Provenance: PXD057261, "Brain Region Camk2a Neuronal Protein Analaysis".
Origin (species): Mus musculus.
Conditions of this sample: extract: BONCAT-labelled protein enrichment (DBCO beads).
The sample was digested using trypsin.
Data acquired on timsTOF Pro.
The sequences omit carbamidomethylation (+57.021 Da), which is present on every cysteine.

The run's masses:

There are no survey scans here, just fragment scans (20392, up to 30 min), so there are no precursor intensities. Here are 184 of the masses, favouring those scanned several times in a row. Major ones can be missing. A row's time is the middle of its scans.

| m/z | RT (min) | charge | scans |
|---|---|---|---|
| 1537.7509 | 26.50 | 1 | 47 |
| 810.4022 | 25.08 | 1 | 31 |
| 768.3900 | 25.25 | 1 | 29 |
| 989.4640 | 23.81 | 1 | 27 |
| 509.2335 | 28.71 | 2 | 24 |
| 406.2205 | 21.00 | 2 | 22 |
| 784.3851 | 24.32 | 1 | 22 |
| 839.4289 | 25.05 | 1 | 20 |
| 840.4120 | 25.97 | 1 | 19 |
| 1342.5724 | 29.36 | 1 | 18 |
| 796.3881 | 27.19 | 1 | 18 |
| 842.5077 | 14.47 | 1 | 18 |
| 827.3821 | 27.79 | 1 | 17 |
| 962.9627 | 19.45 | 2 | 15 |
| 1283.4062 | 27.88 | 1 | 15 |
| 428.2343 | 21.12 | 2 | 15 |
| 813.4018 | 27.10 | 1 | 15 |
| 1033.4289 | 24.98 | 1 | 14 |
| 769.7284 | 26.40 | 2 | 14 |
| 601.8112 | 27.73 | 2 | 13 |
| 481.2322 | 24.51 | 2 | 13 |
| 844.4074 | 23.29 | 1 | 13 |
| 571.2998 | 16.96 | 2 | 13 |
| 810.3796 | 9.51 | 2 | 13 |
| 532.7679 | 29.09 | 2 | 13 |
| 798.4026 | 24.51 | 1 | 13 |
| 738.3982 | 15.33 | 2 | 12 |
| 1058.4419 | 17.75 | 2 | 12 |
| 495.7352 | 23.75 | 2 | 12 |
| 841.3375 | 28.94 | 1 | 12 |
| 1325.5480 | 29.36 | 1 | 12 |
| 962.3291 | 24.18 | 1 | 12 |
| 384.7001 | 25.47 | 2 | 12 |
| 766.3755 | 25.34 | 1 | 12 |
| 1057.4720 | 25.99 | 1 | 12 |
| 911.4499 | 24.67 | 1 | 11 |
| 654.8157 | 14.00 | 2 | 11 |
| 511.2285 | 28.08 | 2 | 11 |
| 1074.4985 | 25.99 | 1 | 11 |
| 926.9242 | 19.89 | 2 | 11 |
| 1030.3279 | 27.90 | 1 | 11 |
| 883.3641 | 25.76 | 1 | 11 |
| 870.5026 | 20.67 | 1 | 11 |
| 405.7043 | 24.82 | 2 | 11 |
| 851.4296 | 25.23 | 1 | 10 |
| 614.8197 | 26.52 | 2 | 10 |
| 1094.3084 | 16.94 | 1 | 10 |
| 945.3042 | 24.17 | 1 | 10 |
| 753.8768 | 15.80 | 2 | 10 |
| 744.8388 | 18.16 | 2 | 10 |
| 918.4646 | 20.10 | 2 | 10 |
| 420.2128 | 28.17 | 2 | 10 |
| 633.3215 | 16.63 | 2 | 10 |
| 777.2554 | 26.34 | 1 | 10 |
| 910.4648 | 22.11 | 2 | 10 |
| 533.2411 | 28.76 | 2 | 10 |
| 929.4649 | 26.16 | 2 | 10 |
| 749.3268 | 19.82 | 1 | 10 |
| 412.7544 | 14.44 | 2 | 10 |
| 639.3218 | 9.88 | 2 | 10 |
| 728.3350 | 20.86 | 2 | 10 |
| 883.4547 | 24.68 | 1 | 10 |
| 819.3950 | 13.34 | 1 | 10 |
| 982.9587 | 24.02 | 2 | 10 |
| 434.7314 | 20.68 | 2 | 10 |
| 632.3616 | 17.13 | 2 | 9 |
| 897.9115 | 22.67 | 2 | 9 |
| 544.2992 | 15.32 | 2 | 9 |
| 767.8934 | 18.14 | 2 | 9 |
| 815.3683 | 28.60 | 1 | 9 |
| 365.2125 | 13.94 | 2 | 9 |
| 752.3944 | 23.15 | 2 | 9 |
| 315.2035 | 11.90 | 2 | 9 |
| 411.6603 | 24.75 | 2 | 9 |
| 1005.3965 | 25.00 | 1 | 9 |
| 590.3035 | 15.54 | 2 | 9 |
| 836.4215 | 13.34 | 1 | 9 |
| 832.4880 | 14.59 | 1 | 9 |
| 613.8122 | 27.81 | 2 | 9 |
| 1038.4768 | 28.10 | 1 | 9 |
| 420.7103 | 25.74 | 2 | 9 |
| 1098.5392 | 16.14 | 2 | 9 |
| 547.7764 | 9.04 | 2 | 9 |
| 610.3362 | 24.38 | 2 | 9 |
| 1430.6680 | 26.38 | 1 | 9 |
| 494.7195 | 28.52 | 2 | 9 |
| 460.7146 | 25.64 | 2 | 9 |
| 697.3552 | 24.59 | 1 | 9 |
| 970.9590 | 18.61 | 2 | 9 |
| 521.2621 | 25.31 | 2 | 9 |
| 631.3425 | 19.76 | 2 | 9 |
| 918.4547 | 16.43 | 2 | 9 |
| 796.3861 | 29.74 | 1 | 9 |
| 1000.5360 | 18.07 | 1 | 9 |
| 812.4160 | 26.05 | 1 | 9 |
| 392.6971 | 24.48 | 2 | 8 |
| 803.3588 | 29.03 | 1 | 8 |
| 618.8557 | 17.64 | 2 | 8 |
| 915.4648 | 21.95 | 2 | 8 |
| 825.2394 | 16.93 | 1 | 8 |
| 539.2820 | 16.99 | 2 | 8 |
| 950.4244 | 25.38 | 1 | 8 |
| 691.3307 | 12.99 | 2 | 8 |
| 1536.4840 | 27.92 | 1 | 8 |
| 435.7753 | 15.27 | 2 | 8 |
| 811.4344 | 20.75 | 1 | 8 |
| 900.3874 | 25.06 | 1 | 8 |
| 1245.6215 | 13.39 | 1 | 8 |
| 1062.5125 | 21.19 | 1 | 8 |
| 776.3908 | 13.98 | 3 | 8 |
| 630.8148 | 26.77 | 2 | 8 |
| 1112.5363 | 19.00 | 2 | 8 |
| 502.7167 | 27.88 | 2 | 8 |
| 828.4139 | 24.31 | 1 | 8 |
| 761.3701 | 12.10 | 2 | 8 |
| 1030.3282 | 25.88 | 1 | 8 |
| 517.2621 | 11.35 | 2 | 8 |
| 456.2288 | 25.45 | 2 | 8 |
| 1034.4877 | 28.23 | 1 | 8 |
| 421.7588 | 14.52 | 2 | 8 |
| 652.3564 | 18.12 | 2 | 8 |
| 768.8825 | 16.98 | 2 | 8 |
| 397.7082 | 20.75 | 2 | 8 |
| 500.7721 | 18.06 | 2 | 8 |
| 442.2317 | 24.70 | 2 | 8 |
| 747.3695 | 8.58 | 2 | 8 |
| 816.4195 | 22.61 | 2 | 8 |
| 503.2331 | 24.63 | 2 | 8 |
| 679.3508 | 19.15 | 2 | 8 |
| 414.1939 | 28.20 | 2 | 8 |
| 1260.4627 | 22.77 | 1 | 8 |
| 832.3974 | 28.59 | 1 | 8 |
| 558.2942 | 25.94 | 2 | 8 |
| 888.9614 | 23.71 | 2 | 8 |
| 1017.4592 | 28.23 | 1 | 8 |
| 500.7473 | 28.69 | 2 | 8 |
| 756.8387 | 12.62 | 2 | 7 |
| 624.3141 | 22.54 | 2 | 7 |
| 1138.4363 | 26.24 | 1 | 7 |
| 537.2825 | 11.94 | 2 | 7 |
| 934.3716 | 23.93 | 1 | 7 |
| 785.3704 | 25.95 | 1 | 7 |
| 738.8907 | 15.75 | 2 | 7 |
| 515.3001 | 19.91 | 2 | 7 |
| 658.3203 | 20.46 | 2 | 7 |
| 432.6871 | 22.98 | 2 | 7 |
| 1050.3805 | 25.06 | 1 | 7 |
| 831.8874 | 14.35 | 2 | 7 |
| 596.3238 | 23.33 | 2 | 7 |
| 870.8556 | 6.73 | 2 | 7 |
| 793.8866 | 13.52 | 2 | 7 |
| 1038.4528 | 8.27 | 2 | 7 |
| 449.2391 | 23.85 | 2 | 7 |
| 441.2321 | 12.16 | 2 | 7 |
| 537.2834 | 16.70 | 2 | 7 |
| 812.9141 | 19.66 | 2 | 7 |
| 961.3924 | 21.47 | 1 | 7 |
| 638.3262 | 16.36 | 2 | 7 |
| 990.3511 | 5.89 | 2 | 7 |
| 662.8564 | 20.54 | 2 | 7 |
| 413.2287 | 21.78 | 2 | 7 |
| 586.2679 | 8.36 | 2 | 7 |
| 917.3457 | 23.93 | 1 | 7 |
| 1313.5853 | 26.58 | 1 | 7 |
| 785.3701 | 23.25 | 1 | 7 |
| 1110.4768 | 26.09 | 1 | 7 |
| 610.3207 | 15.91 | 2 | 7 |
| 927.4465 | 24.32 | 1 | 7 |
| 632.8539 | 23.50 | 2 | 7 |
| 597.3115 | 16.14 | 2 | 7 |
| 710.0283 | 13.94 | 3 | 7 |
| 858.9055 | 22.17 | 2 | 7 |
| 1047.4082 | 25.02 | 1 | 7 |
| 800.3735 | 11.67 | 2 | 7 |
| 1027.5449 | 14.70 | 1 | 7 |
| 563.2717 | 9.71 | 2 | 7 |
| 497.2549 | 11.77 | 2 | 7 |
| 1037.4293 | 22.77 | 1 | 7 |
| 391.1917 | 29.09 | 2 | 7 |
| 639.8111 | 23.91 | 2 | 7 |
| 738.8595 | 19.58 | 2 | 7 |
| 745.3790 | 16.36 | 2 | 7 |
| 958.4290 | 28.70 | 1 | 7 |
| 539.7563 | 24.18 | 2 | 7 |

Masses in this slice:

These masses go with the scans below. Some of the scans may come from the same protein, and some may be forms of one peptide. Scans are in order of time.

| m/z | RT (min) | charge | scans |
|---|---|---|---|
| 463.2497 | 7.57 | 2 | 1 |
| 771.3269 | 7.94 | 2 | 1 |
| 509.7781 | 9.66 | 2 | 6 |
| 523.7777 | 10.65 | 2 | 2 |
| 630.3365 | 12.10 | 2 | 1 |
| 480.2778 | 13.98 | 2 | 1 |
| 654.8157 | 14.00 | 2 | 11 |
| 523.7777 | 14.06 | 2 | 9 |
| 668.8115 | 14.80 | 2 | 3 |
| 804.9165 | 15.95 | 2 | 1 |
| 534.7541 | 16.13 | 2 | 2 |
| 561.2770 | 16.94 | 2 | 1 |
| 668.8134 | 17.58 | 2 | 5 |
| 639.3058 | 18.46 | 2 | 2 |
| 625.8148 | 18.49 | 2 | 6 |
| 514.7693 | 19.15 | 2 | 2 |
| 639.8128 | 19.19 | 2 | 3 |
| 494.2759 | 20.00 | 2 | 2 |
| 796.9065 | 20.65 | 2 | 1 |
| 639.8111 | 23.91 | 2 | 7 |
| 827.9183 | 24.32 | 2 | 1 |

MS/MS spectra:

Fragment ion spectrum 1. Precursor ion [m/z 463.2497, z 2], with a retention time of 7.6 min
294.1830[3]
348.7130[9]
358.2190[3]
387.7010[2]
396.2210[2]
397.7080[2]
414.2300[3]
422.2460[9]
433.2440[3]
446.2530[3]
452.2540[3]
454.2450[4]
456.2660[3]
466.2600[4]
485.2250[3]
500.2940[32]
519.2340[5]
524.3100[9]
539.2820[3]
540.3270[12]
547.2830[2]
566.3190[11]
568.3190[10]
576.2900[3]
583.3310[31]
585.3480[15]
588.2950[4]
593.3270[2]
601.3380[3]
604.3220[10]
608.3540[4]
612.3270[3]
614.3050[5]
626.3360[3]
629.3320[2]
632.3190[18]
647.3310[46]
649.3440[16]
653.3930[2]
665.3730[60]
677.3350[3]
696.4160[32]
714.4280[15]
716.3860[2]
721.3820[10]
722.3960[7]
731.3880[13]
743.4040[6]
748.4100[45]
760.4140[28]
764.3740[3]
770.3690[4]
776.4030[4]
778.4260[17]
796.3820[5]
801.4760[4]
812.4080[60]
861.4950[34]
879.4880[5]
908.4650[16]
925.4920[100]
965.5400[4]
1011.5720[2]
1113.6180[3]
Peptide: LM[Oxidation]GRGTKF [0.99]
Fragment assignments: 925.4920 [prec]; 665.3730 [y6]; 812.4080 [y7]; 748.4100 [y7-CH4SO]; 696.4160 [b7-CH4SO]; 760.4140 [b7]; 632.3190 [b6]; 604.3220 [a6]; 568.3190 [b6-CH4SO]; 614.3050 [b6-H2O]; 454.2450 [prec-H2O^2]; 608.3540 [y5]; 294.1830 [y2]; 452.2540 [y4]

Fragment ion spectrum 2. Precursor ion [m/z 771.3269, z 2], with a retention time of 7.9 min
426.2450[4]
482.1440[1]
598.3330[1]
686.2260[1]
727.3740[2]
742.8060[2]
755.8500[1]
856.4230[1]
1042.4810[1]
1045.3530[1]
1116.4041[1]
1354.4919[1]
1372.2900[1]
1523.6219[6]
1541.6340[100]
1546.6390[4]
Peptide: GPDDDGEEETAPGPR [0.90]
Fragment assignments: 1541.6340 [prec]; 426.2450 [y4]; 742.8060 [y14^2]; 727.3740 [y7]; 598.3330 [y6]; 482.1440 [b5-H2O]; 1045.3530 [b10]; 856.4230 [y8]; 686.2260 [b7]; 1116.4041 [b11]; 1042.4810 [y10]

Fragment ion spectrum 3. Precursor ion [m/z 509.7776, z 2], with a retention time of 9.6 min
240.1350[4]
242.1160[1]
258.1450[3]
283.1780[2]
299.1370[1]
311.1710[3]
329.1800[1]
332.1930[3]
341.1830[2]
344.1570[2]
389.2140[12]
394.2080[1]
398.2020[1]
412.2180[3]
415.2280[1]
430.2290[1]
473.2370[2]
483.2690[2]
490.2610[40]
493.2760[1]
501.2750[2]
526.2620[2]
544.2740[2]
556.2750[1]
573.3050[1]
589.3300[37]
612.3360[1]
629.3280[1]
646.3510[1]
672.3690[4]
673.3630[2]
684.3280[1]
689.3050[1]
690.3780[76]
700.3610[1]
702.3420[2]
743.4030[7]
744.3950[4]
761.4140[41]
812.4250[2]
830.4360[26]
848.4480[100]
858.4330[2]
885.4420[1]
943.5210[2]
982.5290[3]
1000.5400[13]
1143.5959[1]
Peptide: GLSATVTGGQK [0.99]
Fragment assignments: 848.4480 [y9]; 690.3780 [y7]; 761.4140 [y8]; 490.2610 [y5]; 589.3300 [y6]; 830.4360 [y9-H2O]; 389.2140 [y4]; 743.4030 [y8-H2O]; 672.3690 [y7-H2O]; 744.3950 [b9]; 240.1350 [b3-H2O]; 311.1710 [b4-H2O]; 258.1450 [b3]; 412.2180 [b5-H2O]; 332.1930 [y3]; 473.2370 [y5-NH3]; 943.5210 [y10-H2O]; 344.1570 [int TGGQ]; 430.2290 [b5]; 329.1800 [b4]; 612.3360 [b7-H2O]

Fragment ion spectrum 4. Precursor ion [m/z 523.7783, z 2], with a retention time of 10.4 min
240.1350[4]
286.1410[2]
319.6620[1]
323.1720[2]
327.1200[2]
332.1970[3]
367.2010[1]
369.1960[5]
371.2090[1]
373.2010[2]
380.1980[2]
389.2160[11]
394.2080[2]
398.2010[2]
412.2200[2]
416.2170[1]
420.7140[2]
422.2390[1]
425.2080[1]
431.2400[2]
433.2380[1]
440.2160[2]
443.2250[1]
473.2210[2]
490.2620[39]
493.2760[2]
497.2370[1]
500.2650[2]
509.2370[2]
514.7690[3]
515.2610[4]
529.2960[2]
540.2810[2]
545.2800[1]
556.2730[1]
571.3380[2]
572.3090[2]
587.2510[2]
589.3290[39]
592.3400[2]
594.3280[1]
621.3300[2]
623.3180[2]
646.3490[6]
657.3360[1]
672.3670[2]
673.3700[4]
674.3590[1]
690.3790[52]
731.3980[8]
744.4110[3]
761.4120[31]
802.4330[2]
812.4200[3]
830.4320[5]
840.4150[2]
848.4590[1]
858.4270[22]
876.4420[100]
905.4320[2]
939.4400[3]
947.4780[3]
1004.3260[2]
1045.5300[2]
Against scan 3, this peptide measures about 28.00 Da heavier. The peaks in common include that scan's y3, y4, y5, y6, y7 and y8. Moved by the same mass: scan 3's b3 to 286.1410, y9 to 876.4420.
Peptide: GLS[Formyl]ATVTGGQK [0.60]; else [Formyl]-GLSATVTGGQK [0.30]
Fragment assignments (top candidate): 876.4420 [y9]; 690.3790 [y7]; 490.2620 [y5]; 589.3290 [y6]; 761.4120 [y8]; 858.4270 [y9-H2O]; 389.2160 [y4]; 515.2610 [prec-NH3^2]; 332.1970 [y3]; 514.7690 [prec-H2O^2]; 672.3670 [y7-H2O]; 440.2160 [b5-H2O]; 572.3090 [y6-NH3]; 286.1410 [b3]

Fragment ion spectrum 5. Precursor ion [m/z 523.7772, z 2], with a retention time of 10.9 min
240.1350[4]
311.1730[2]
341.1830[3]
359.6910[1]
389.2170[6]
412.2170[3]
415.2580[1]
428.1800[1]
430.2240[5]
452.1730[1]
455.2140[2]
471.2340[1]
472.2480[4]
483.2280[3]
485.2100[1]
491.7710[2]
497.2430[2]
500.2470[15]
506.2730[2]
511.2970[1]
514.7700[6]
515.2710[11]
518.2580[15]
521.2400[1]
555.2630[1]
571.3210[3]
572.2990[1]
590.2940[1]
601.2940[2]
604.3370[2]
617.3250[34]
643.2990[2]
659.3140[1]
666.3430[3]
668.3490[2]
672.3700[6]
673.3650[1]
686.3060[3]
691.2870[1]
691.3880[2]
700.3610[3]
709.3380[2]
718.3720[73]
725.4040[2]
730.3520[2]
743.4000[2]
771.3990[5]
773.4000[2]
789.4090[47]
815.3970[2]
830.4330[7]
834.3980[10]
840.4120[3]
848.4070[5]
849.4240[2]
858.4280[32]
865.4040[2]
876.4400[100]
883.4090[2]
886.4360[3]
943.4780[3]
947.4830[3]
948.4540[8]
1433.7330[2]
Relative to scan 3, the neutral mass is about 28.00 Da heavier. Recurring here: scan 3's b5 and y4. Shifted by that mass: scan 3's y5 to 518.2580, y6 to 617.3250, y7 to 718.3720, y8 to 789.4090, y9 to 876.4400.
Peptide: GLSATVT[Formyl]GGQK [0.90]
Fragment assignments: 876.4400 [y9]; 718.3720 [y7]; 789.4090 [y8]; 617.3250 [y6]; 858.4280 [y9-H2O]; 500.2470 [y5-H2O]; 518.2580 [y5]; 515.2710 [prec-NH3^2]; 389.2170 [y4]; 514.7700 [prec-H2O^2]; 771.3990 [y8-H2O]; 430.2240 [b5]; 240.1350 [b3-H2O]; 700.3610 [y7-H2O]; 412.2170 [b5-H2O]; 311.1730 [b4-H2O]; 883.4090 [b10-NH3]; 359.6910 [y7^2]

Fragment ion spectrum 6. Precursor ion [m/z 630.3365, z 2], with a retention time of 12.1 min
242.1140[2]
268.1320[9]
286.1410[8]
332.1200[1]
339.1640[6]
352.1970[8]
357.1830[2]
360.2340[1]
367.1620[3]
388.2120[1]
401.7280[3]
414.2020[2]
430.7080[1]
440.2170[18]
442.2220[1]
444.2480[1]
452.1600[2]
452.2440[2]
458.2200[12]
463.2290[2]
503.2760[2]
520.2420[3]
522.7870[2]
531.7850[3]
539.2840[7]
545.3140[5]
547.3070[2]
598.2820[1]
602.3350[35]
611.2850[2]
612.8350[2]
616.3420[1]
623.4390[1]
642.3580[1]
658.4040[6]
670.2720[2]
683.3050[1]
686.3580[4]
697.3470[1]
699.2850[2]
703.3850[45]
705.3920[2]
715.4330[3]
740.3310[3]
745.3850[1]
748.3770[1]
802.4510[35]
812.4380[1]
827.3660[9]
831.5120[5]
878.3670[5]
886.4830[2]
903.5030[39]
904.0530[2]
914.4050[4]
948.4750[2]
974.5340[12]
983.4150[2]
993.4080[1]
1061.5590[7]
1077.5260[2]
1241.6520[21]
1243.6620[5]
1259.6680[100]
Peptide: [Formyl]-GLSATVTGGQKGR [0.85]
Fragment assignments: 1259.6680 [prec]; 703.3850 [y7]; 903.5030 [y9]; 602.3350 [y6]; 802.4510 [y8]; 440.2170 [b5-H2O]; 458.2200 [b5]; 974.5340 [y10]; 268.1320 [b3-H2O]; 286.1410 [b3]; 352.1970 [y7^2]; 1061.5590 [y11]; 539.2840 [b6-H2O]; 339.1640 [b4-H2O]; 545.3140 [y5]; 686.3580 [y7-NH3]; 401.7280 [y8^2]; 357.1830 [b4]; 886.4830 [y9-NH3]; 360.2340 [y3]; 697.3470 [b8-H2O]

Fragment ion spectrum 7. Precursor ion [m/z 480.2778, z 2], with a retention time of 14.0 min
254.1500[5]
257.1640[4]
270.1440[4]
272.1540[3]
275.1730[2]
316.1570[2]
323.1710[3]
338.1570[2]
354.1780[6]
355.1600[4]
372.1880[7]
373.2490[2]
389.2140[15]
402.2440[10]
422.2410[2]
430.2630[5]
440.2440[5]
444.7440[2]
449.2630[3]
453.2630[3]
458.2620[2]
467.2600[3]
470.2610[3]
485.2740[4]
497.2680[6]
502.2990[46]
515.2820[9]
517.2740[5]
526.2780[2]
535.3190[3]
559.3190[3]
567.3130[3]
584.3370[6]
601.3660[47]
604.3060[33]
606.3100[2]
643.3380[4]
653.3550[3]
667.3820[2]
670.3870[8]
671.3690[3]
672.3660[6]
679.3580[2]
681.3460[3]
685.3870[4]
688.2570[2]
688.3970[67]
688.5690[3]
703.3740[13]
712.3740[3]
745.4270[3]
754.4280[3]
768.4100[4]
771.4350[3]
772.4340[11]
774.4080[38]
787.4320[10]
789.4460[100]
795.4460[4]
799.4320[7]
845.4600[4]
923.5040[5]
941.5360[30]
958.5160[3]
Peptide: GLTSVINQK [0.99]
Fragment assignments: 789.4460 [y7]; 688.3970 [y6]; 601.3660 [y5]; 502.2990 [y4]; 389.2140 [y3]; 670.3870 [y6-H2O]; 372.1880 [y3-NH3]; 584.3370 [y5-NH3]; 254.1500 [b3-H2O]; 430.2630 [a5]; 685.3870 [b7]; 485.2740 [y4-NH3]; 771.4350 [y7-H2O]; 671.3690 [y6-NH3]; 275.1730 [y2]; 667.3820 [b7-H2O]; 458.2620 [b5]
Likely also present: ALAVSDLNR (2+), giving 402.2440 [y3]; 517.2740 [y4]; 604.3060 [y5]; 703.3740 [y6]; 774.4080 [y7]

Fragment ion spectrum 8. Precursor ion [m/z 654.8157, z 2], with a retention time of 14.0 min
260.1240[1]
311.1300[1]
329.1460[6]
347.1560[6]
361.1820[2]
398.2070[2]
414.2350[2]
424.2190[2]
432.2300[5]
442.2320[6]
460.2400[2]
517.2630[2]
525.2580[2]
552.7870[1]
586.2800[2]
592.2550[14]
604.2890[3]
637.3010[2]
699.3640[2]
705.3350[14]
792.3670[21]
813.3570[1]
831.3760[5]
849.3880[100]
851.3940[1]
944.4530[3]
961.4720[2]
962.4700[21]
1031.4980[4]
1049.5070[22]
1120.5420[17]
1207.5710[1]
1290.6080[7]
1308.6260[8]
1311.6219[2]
Peptide: TSASIGSLCADAR [0.99]
Fragment assignments: 849.3880 [y8]; 1049.5070 [y10]; 962.4700 [y9]; 792.3670 [y7]; 1120.5420 [y11]; 592.2550 [y5]; 705.3350 [y6]; 1308.6260 [prec]; 347.1560 [b4]; 442.2320 [b5-H2O]; 329.1460 [b4-H2O]; 831.3760 [y8-H2O]; 1031.4980 [y10-H2O]; 944.4530 [y9-H2O]; 604.2890 [b7]; 586.2800 [b7-H2O]; 525.2580 [y10^2]; 460.2400 [b5]; 699.3640 [b8-H2O]; 361.1820 [y3]; 517.2630 [b6]; 260.1240 [b3]; 1207.5710 [y12]

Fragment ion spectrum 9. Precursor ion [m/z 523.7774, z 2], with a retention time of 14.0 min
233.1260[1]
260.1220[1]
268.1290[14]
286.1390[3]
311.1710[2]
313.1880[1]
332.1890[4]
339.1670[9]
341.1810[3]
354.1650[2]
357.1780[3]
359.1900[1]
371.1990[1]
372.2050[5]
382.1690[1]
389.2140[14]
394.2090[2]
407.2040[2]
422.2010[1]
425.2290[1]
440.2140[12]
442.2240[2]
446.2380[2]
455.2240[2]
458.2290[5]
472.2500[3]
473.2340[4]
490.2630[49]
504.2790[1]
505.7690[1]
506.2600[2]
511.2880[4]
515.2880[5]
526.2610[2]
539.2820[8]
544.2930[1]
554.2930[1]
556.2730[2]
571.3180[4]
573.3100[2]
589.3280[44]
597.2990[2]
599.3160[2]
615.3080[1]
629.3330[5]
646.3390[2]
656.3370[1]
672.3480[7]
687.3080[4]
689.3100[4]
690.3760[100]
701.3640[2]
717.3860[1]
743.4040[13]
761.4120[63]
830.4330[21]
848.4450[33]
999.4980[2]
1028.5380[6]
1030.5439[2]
Compared with scan 3, this peptide measures about 28.00 Da heavier. Recurring here: scan 3's y3, y4, y5, y6, y7, y8 and y9. Moved by the same mass: scan 3's b3 to 286.1390, b4 to 357.1780, b5 to 458.2290.
Peptide: [Formyl]-GLSATVTGGQK [0.90]
Fragment assignments: 690.3760 [y7]; 761.4120 [y8]; 490.2630 [y5]; 589.3280 [y6]; 848.4450 [y9]; 830.4330 [y9-H2O]; 268.1290 [b3-H2O]; 389.2140 [y4]; 743.4040 [y8-H2O]; 440.2140 [b5-H2O]; 339.1670 [b4-H2O]; 539.2820 [b6-H2O]; 458.2290 [b5]; 372.2050 [y8-H2O^2]; 473.2340 [y5-NH3]; 332.1890 [y3]; 571.3180 [y6-H2O]; 357.1780 [b4]; 286.1390 [b3]; 472.2500 [y5-H2O]; 260.1220 [int SAT]; 359.1900 [int SATV]

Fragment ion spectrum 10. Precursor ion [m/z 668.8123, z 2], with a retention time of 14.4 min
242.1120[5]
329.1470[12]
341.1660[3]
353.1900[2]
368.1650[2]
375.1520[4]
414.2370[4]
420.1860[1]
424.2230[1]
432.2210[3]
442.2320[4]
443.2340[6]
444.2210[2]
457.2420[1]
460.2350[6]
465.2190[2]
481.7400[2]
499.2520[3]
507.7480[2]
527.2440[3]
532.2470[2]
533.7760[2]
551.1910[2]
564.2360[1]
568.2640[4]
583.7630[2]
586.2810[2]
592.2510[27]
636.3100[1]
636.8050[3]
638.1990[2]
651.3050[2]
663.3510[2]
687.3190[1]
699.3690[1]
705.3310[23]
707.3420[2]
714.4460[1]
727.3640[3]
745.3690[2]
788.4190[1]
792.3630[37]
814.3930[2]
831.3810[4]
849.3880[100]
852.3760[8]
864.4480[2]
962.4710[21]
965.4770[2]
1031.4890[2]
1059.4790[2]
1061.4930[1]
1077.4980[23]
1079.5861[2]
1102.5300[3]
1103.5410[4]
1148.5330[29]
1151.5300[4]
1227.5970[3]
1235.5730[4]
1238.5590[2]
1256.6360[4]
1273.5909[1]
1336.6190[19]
Compared with scan 8, this peptide measures about 27.99 Da heavier. Recurring here: that scan's y5, y6, y7, y8 and y9. Shifted by that mass: scan 8's b4 to 375.1520, y10 to 1077.4980, y11 to 1148.5330, y12 to 1235.5730.
Peptide: TSAS[Formyl]IGSLCADAR [0.90]
Fragment assignments: 849.3880 [y8]; 792.3630 [y7]; 1148.5330 [y11]; 592.2510 [y5]; 705.3310 [y6]; 1077.4980 [y10]; 962.4710 [y9]; 1336.6190 [prec]; 242.1120 [b3-H2O]; 1235.5730 [y12]; 831.3810 [y8-H2O]; 375.1520 [b4]; 727.3640 [b8-H2O]; 432.2210 [y4]; 527.2440 [b6-H2O]; 1059.4790 [y10-H2O]; 745.3690 [b8]; 481.7400 [y9^2]; 687.3190 [y6-H2O]

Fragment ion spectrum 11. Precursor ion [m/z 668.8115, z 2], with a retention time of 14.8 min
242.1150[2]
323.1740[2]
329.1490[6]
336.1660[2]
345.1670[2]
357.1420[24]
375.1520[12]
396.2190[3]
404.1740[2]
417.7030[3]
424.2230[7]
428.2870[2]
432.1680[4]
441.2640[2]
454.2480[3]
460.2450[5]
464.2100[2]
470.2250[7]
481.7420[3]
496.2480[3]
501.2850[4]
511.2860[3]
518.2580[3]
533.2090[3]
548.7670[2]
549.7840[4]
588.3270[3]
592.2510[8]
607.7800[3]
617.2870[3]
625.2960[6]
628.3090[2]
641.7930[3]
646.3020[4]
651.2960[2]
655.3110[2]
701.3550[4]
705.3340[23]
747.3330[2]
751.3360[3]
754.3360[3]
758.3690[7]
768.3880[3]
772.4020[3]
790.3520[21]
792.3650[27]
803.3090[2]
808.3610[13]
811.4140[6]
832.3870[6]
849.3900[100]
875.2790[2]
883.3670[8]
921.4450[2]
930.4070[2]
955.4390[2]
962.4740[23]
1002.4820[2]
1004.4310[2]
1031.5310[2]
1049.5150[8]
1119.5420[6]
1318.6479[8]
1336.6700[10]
Same precursor as scan 10 and at about the same time. A modification may sit on another residue here, which would move the fragments between the two sites. The peaks in common include that scan's b4, y5, y6, y7, y8, y9 and y9^2.
Peptide: [Formyl]-TSASIGSLCADAR [0.80]
Fragment assignments: 849.3900 [y8]; 792.3650 [y7]; 357.1420 [b4-H2O]; 962.4740 [y9]; 705.3340 [y6]; 375.1520 [b4]; 592.2510 [y5]; 1049.5150 [y10]; 470.2250 [b5-H2O]; 481.7420 [y9^2]

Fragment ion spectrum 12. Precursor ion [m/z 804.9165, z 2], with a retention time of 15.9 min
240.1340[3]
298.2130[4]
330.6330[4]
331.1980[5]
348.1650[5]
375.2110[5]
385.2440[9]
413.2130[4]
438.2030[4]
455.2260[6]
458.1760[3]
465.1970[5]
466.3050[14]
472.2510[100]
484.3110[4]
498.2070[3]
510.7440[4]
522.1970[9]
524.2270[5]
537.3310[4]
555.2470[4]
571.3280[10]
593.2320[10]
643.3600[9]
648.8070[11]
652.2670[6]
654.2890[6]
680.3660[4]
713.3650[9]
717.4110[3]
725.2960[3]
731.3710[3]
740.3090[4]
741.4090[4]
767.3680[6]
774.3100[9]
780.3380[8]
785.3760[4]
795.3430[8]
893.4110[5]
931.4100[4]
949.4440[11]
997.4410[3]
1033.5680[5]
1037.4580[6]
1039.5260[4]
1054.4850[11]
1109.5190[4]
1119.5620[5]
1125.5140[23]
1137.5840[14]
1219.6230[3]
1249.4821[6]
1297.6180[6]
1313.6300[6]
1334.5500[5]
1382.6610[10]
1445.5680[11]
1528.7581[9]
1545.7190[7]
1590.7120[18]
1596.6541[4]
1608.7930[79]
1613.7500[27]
Peptide: LIASVAD[Dehydrated]DEAAVPNNK [0.15]; else LIASVADD[Dehydrated]EAAVPNNK [0.15]; else LIASVADDE[Dehydrated]AAVPNNK [0.05]
Fragment assignments (top candidate): 472.2510 [y4]; 1125.5140 [y11]; 1137.5840 [b12]; 466.3050 [b5-H2O]; 1054.4850 [y10]; 571.3280 [y5]; 1382.6610 [y14]; 385.2440 [b4]; 455.2260 [y4-NH3]; 1037.4580 [y10-NH3]; 1119.5620 [b12-H2O]; 537.3310 [b6-H2O]; 413.2130 [y8-NH3^2]; 298.2130 [b3]; 484.3110 [b5]

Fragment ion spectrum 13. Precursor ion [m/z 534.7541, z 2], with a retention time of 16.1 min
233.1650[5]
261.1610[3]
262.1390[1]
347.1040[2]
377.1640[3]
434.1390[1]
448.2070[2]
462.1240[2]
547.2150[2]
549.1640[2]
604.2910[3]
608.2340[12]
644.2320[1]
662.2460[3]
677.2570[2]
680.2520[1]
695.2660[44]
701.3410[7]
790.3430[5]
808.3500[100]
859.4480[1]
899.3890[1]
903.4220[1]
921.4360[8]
Peptide: FILSCADDK [0.99]
Fragment assignments: 808.3500 [y7]; 695.2660 [y6]; 608.2340 [y5]; 921.4360 [y8]; 790.3430 [y7-H2O]; 233.1650 [a2]; 377.1640 [y3]; 261.1610 [b2]; 448.2070 [y4]; 347.1040 [int CAD]; 677.2570 [y6-H2O]; 903.4220 [y8-H2O]; 262.1390 [y2]

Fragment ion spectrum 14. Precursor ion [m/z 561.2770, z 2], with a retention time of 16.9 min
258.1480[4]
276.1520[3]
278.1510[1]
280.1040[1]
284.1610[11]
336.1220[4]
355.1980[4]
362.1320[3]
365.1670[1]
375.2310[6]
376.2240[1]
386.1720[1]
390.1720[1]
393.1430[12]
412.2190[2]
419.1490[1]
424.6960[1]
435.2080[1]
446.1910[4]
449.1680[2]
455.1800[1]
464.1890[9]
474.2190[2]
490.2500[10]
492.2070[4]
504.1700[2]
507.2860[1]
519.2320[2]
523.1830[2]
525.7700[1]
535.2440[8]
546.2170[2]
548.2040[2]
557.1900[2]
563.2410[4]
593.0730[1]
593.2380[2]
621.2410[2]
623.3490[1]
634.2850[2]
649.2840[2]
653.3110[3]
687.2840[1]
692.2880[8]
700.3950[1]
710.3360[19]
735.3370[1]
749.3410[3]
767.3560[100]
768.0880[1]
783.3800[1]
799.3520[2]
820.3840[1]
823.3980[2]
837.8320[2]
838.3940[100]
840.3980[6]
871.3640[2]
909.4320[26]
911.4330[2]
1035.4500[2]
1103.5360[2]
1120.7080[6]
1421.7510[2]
Peptide: [Formyl]-ALAAGGYDVEK [0.90]
Fragment assignments: 767.3560 [y7]; 838.3940 [y8]; 909.4320 [y9]; 710.3360 [y6]; 393.1430 [int GGYD]; 284.1610 [b3]; 490.2500 [y4]; 355.1980 [b4]; 258.1480 [y2-H2O]; 749.3410 [y7-H2O]; 276.1520 [y2]; 653.3110 [y5]; 412.2190 [b5]; 820.3840 [y8-H2O]

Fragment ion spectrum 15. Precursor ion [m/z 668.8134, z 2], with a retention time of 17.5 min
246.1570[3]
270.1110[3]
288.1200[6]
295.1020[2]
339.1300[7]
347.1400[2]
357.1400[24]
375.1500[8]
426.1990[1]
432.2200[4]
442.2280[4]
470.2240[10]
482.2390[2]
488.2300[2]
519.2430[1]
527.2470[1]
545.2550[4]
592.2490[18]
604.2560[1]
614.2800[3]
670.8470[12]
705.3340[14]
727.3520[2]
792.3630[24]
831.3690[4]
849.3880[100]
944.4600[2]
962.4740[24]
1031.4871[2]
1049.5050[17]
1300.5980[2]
The same precursor as scan 10, but 3 min later. A modification may sit on another residue here, which would move the fragments between the two sites. Shared peaks include scan 10's b4, y4, y5, y6, y7, y8 and y9.
Peptide: [Formyl]-TSASIGSLCADAR [0.80]
Fragment assignments: 849.3880 [y8]; 357.1400 [b4-H2O]; 792.3630 [y7]; 962.4740 [y9]; 592.2490 [y5]; 1049.5050 [y10]; 705.3340 [y6]; 470.2240 [b5-H2O]; 375.1500 [b4]; 288.1200 [b3]; 432.2200 [y4]; 831.3690 [y8-H2O]; 545.2550 [b6]; 270.1110 [b3-H2O]; 246.1570 [y2]; 614.2800 [b7-H2O]; 1031.4871 [y10-H2O]; 944.4600 [y9-H2O]; 727.3520 [b8-H2O]; 488.2300 [b5]; 527.2470 [b6-H2O]

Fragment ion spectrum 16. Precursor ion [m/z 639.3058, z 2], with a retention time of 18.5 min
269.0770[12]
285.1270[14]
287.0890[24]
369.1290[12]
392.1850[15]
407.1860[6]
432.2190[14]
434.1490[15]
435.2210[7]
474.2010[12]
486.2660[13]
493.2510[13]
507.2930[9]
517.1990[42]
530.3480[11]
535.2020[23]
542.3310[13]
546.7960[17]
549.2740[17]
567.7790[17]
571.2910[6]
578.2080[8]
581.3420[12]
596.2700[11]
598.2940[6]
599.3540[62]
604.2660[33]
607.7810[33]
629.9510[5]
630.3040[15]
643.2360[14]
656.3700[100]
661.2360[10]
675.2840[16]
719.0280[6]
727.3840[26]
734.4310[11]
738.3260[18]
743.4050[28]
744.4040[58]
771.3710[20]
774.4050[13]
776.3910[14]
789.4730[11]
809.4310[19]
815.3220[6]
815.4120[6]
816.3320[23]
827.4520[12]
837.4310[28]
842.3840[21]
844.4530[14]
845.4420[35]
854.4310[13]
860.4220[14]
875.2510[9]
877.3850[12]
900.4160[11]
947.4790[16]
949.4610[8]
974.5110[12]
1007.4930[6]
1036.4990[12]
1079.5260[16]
Peptide: [Formyl]-EEFTSGGPLGQK [0.85]
Fragment assignments: 656.3700 [y7]; 599.3540 [y6]; 517.1990 [b4-H2O]; 743.4050 [y8]; 287.0890 [b2]; 535.2020 [b4]; 434.1490 [b3]; 630.3040 [prec-H2O^2]; 844.4530 [y9]; 542.3310 [y5]; 974.5110 [y10-NH3]; 269.0770 [b2-H2O]; 661.2360 [b6-H2O]; 815.3220 [b8-H2O]

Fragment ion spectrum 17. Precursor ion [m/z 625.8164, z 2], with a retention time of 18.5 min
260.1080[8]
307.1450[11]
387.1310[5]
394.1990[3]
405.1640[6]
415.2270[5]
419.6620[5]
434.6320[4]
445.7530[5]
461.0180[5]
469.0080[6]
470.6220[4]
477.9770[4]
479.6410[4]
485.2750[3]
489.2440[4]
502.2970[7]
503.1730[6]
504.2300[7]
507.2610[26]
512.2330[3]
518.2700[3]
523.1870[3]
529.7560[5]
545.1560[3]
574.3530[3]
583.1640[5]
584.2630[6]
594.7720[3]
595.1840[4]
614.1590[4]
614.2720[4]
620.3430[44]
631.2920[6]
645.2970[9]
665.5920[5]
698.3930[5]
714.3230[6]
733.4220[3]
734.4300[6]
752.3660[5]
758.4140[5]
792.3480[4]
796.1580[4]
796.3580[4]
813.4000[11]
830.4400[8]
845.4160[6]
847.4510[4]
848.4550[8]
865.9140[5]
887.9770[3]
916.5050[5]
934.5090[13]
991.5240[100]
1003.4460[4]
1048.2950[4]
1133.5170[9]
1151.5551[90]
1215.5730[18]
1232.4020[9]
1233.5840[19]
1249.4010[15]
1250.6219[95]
Peptide: VCGSNLLSICK [0.99]
Fragment assignments: 991.5240 [y9]; 1250.6219 [prec]; 1151.5551 [y10]; 620.3430 [y5]; 507.2610 [y4]; 934.5090 [y8]; 307.1450 [y2]; 813.4000 [b8-H2O]; 830.4400 [y7-NH3]; 260.1080 [b2]; 631.2920 [b6]; 916.5050 [y8-H2O]; 415.2270 [y7-H2O^2]; 614.2720 [b6-NH3]; 489.2440 [y4-H2O]; 733.4220 [y6]

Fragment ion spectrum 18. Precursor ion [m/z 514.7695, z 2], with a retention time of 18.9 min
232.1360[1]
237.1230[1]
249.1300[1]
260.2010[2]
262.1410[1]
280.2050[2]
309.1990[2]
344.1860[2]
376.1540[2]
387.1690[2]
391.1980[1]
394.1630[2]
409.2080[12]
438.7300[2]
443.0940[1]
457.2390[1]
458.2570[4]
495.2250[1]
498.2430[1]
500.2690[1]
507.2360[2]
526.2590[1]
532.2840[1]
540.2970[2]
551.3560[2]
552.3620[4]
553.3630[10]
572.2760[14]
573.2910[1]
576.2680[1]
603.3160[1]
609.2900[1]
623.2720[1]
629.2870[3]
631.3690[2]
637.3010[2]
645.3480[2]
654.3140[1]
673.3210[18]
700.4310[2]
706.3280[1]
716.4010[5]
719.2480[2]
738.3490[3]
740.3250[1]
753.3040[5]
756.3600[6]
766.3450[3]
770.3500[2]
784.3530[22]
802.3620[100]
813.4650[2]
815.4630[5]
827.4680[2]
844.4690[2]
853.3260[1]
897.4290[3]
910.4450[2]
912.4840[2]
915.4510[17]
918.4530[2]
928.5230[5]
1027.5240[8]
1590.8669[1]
Peptide: LIETYFS[Formyl]K [0.90]
Fragment assignments: 802.3620 [y6]; 784.3530 [y6-H2O]; 673.3210 [y5]; 915.4510 [y7]; 572.2760 [y4]; 409.2080 [y3]; 897.4290 [y7-H2O]; 394.1630 [int ETY]; 376.1540 [int ETY-H2O]; 391.1980 [y3-H2O]; 262.1410 [y2]

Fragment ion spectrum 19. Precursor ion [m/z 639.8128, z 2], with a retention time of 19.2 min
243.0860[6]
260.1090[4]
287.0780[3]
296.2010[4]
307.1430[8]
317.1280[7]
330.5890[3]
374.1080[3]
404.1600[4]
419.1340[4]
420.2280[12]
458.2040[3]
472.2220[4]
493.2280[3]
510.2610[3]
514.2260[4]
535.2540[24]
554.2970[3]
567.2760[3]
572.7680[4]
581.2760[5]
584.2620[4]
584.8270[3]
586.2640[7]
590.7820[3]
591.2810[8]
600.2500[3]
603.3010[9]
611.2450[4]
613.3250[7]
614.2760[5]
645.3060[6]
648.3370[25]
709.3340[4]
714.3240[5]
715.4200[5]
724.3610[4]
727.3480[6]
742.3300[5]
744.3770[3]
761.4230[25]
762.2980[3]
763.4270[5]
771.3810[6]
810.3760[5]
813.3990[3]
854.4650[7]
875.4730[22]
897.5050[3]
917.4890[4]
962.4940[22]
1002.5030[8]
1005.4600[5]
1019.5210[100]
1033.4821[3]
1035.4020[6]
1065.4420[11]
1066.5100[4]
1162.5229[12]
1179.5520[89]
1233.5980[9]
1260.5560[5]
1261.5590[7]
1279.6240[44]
Against scan 17, this peptide measures about 27.99 Da heavier. Recurring here: that scan's b2 and y2. Moved by the same mass: that scan's y4 to 535.2540, y5 to 648.3370, y6 to 761.4230, y8 to 962.4940, y9 to 1019.5210.
Peptide: VCGSNLLS[Formyl]ICK [0.90]
Fragment assignments: 1019.5210 [y9]; 1179.5520 [y10]; 648.3370 [y5]; 761.4230 [y6]; 535.2540 [y4]; 962.4940 [y8]; 875.4730 [y7]; 1162.5229 [y10-NH3]; 420.2280 [y3]; 1002.5030 [y9-NH3]; 307.1430 [y2]; 317.1280 [b3]; 727.3480 [b7-NH3]; 581.2760 [y10-H2O^2]; 260.1090 [b2]; 419.1340 [int CGSN]; 404.1600 [b4]; 510.2610 [y9^2]; 744.3770 [b7]

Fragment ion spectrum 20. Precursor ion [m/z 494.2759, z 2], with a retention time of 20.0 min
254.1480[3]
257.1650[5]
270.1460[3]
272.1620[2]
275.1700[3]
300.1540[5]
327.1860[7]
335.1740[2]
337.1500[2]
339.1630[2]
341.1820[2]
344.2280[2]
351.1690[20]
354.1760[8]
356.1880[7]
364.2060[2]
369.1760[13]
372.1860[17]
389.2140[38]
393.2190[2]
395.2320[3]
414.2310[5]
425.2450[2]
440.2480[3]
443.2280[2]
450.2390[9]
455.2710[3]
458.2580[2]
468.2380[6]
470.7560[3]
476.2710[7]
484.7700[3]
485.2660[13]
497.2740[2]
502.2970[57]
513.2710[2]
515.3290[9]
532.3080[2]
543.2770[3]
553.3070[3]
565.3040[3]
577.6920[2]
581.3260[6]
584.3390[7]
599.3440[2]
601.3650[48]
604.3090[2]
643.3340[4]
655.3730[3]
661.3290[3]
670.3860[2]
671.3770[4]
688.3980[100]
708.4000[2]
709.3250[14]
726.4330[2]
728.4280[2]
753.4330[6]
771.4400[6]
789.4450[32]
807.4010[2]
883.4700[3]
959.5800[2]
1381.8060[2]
Against scan 7, the neutral mass is about 28.00 Da heavier. The peaks in common include that scan's y2, y3, y4, y5, y6 and y7.
Peptide: [Formyl]-GLTSVINQK [0.90]
Fragment assignments: 688.3980 [y6]; 502.2970 [y4]; 601.3650 [y5]; 389.2140 [y3]; 789.4450 [y7]; 372.1860 [y3-NH3]; 485.2660 [prec-H2O^2]; 369.1760 [b4-H2O]; 584.3390 [y5-NH3]; 771.4400 [y7-H2O]; 581.3260 [b6-H2O]; 414.2310 [int SVIN]; 300.1540 [b3]; 671.3770 [y6-NH3]; 275.1700 [y2]; 670.3860 [y6-H2O]; 272.1620 [a3]; 599.3440 [b6]

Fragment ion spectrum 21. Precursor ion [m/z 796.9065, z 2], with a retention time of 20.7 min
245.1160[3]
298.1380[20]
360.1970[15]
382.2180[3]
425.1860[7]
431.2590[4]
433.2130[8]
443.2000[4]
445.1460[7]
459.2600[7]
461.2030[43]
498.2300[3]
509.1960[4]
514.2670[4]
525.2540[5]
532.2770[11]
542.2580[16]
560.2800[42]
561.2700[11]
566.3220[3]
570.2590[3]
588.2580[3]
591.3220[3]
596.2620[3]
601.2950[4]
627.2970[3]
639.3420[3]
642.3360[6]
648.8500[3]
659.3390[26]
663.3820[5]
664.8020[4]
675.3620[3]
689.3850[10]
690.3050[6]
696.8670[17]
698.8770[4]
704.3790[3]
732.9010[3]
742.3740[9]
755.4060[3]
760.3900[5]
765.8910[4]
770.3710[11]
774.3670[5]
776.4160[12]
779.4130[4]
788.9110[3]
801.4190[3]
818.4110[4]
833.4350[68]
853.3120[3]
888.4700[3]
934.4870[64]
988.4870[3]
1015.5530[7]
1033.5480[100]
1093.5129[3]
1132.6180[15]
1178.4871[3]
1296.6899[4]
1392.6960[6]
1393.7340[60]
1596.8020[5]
Peptide: [Formyl]-TAPYVVTGSVDQTVK [0.90]
Fragment assignments: 1033.5480 [y10]; 833.4350 [y8]; 934.4870 [y9]; 461.2030 [b4]; 560.2800 [b5]; 659.3390 [b6]; 298.1380 [b3]; 696.8670 [y13^2]; 542.2580 [b5-H2O]; 1132.6180 [y11]; 776.4160 [y7]; 532.2770 [a5]; 689.3850 [y6]; 742.3740 [b7-H2O]; 1015.5530 [y10-H2O]; 459.2600 [int PYVV]; 760.3900 [b7]; 443.2000 [b4-H2O]; 639.3420 [y12-H2O^2]

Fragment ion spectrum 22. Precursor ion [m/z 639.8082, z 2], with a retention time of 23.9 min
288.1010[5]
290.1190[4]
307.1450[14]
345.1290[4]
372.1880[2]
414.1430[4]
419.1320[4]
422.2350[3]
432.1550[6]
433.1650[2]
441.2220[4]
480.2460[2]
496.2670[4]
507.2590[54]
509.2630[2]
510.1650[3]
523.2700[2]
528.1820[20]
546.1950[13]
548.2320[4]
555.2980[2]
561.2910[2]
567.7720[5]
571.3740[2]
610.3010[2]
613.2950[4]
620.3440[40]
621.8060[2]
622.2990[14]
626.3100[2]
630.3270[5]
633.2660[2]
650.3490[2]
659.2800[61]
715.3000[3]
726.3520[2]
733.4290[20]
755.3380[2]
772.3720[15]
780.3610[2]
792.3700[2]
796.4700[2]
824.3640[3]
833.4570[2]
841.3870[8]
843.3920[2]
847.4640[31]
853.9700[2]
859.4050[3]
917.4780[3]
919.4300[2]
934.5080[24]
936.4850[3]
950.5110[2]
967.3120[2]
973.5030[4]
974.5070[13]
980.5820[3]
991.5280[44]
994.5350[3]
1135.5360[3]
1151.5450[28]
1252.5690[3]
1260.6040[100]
Compared with scan 17, this peptide measures about 27.98 Da heavier. The peaks in common include scan 17's y2, y4, y5, y6, y8, y9 and y10. Shifted by that mass: that scan's b6 to 659.2800.
Peptide: [Formyl]-VCGSNLLSICK [0.90]
Fragment assignments: 659.2800 [b6]; 507.2590 [y4]; 991.5280 [y9]; 620.3440 [y5]; 847.4640 [y7]; 1151.5450 [y10]; 934.5080 [y8]; 733.4290 [y6]; 528.1820 [b5-H2O]; 772.3720 [b7]; 307.1450 [y2]; 974.5070 [y9-NH3]; 546.1950 [b5]; 841.3870 [b8-H2O]; 432.1550 [b4]; 567.7720 [y10-NH3^2]; 288.1010 [b2]; 973.5030 [y9-H2O]; 345.1290 [b3]; 290.1190 [y2-NH3]; 496.2670 [y9^2]; 414.1430 [b4-H2O]; 419.1320 [int CGSN]; 917.4780 [y8-NH3]; 859.4050 [b8]; 755.3380 [b7-NH3]; 372.1880 [int GSNL]

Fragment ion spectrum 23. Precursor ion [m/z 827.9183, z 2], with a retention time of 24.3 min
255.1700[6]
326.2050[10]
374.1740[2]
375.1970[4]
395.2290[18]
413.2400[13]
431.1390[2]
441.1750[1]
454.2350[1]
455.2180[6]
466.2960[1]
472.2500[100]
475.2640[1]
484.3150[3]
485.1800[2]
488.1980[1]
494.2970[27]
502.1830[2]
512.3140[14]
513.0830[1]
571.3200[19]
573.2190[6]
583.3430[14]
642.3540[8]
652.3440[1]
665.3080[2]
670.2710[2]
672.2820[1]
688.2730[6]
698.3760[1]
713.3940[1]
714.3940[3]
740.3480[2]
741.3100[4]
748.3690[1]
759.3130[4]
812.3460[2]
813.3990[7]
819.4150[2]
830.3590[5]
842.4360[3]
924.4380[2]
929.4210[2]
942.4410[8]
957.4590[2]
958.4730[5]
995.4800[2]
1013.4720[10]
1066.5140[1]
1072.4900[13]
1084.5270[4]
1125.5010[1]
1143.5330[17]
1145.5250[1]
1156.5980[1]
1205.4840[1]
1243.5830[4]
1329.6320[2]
Peptide: [Formyl]-LIASVADDEAAVPNNK [0.90]
Fragment assignments: 472.2500 [y4]; 494.2970 [b5-H2O]; 571.3200 [y5]; 395.2290 [b4-H2O]; 1143.5330 [y11]; 583.3430 [b6]; 512.3140 [b5]; 1072.4900 [y10]; 413.2400 [b4]; 326.2050 [b3]; 1013.4720 [b10]; 642.3540 [y6]; 942.4410 [b9]; 813.3990 [b8]; 455.2180 [y4-NH3]; 255.1700 [b2]; 375.1970 [y3]; 1084.5270 [b11]; 842.4360 [y8]; 484.3150 [a5]; 819.4150 [prec-NH3^2]; 1329.6320 [y13]; 995.4800 [b10-H2O]; 924.4380 [b9-H2O]; 665.3080 [y13^2]; 957.4590 [y9]; 431.1390 [int ADDE]; 748.3690 [y15-H2O^2]; 698.3760 [b7]; 713.3940 [y7]; 1066.5140 [b11-H2O]; 1125.5010 [y11-H2O]

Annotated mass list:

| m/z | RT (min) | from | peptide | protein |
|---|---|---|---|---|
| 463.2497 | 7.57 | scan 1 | LM[Oxidation]GRGTKF | Plp1 |
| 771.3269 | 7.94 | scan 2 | GPDDDGEEETAPGPR | Ttyh3 |
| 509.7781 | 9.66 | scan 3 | GLSATVTGGQK | Plp1 |
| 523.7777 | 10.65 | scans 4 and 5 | GLSATVT[Formyl]GGQK | Plp1 |
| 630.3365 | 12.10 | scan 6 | [Formyl]-GLSATVTGGQKGR | Plp1 |
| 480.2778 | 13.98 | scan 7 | GLTSVINQK | Ldhb |
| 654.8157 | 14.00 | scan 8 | TSASIGSLCADAR | Plp1 |
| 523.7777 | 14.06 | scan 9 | [Formyl]-GLSATVTGGQK | Plp1 |
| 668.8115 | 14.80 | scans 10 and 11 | TSAS[Formyl]IGSLCADAR | Plp1 |
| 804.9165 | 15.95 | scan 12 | LIASVAD[Dehydrated]DEAAVPNNK (only a guess) | Ldhb, if the peptide is right |
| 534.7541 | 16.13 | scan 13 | FILSCADDK | Pafah1b1 |
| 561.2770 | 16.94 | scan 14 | [Formyl]-ALAAGGYDVEK | H1-5 |
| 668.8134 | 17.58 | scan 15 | [Formyl]-TSASIGSLCADAR (uncertain) | Plp1, if the peptide is right |
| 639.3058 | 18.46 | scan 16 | [Formyl]-EEFTSGGPLGQK | Pafah1b1 |
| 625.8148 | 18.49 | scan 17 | VCGSNLLSICK | Plp1 |
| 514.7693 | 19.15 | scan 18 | LIETYFS[Formyl]K | Plp1 |
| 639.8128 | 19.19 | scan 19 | VCGSNLLS[Formyl]ICK | Plp1 |
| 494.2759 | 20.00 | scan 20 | [Formyl]-GLTSVINQK | Ldhb |
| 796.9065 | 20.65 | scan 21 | [Formyl]-TAPYVVTGSVDQTVK | Pafah1b1 |
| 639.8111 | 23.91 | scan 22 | [Formyl]-VCGSNLLSICK | Plp1 |
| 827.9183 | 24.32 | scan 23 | [Formyl]-LIASVADDEAAVPNNK | Ldhb |

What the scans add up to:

- Scans 1, 3, 4, 5, 6, 8, 9, 10, 17, 18, 19 and 22: 6 peptides of Myelin proteolipid protein (Plp1, P60202). These scans cover residues 46-53, 112-124, 193-205, 219-229 and 270-277 of its 277 residues. Scans 11 and 15 may belong here too.
- Scans 7, 20 and 23: 2 peptides of L-lactate dehydrogenase B chain (Ldhb, P16125). These scans cover residues 8-23 and 300-308 of its 334 residues. Scan 12 may belong here too.
- Scans 13, 16 and 21: 3 peptides of Platelet-activating factor acetylhydrolase IB subunit beta (Pafah1b1, P63005). These scans cover residues 77-88, 352-360 and 391-405 of its 410 residues.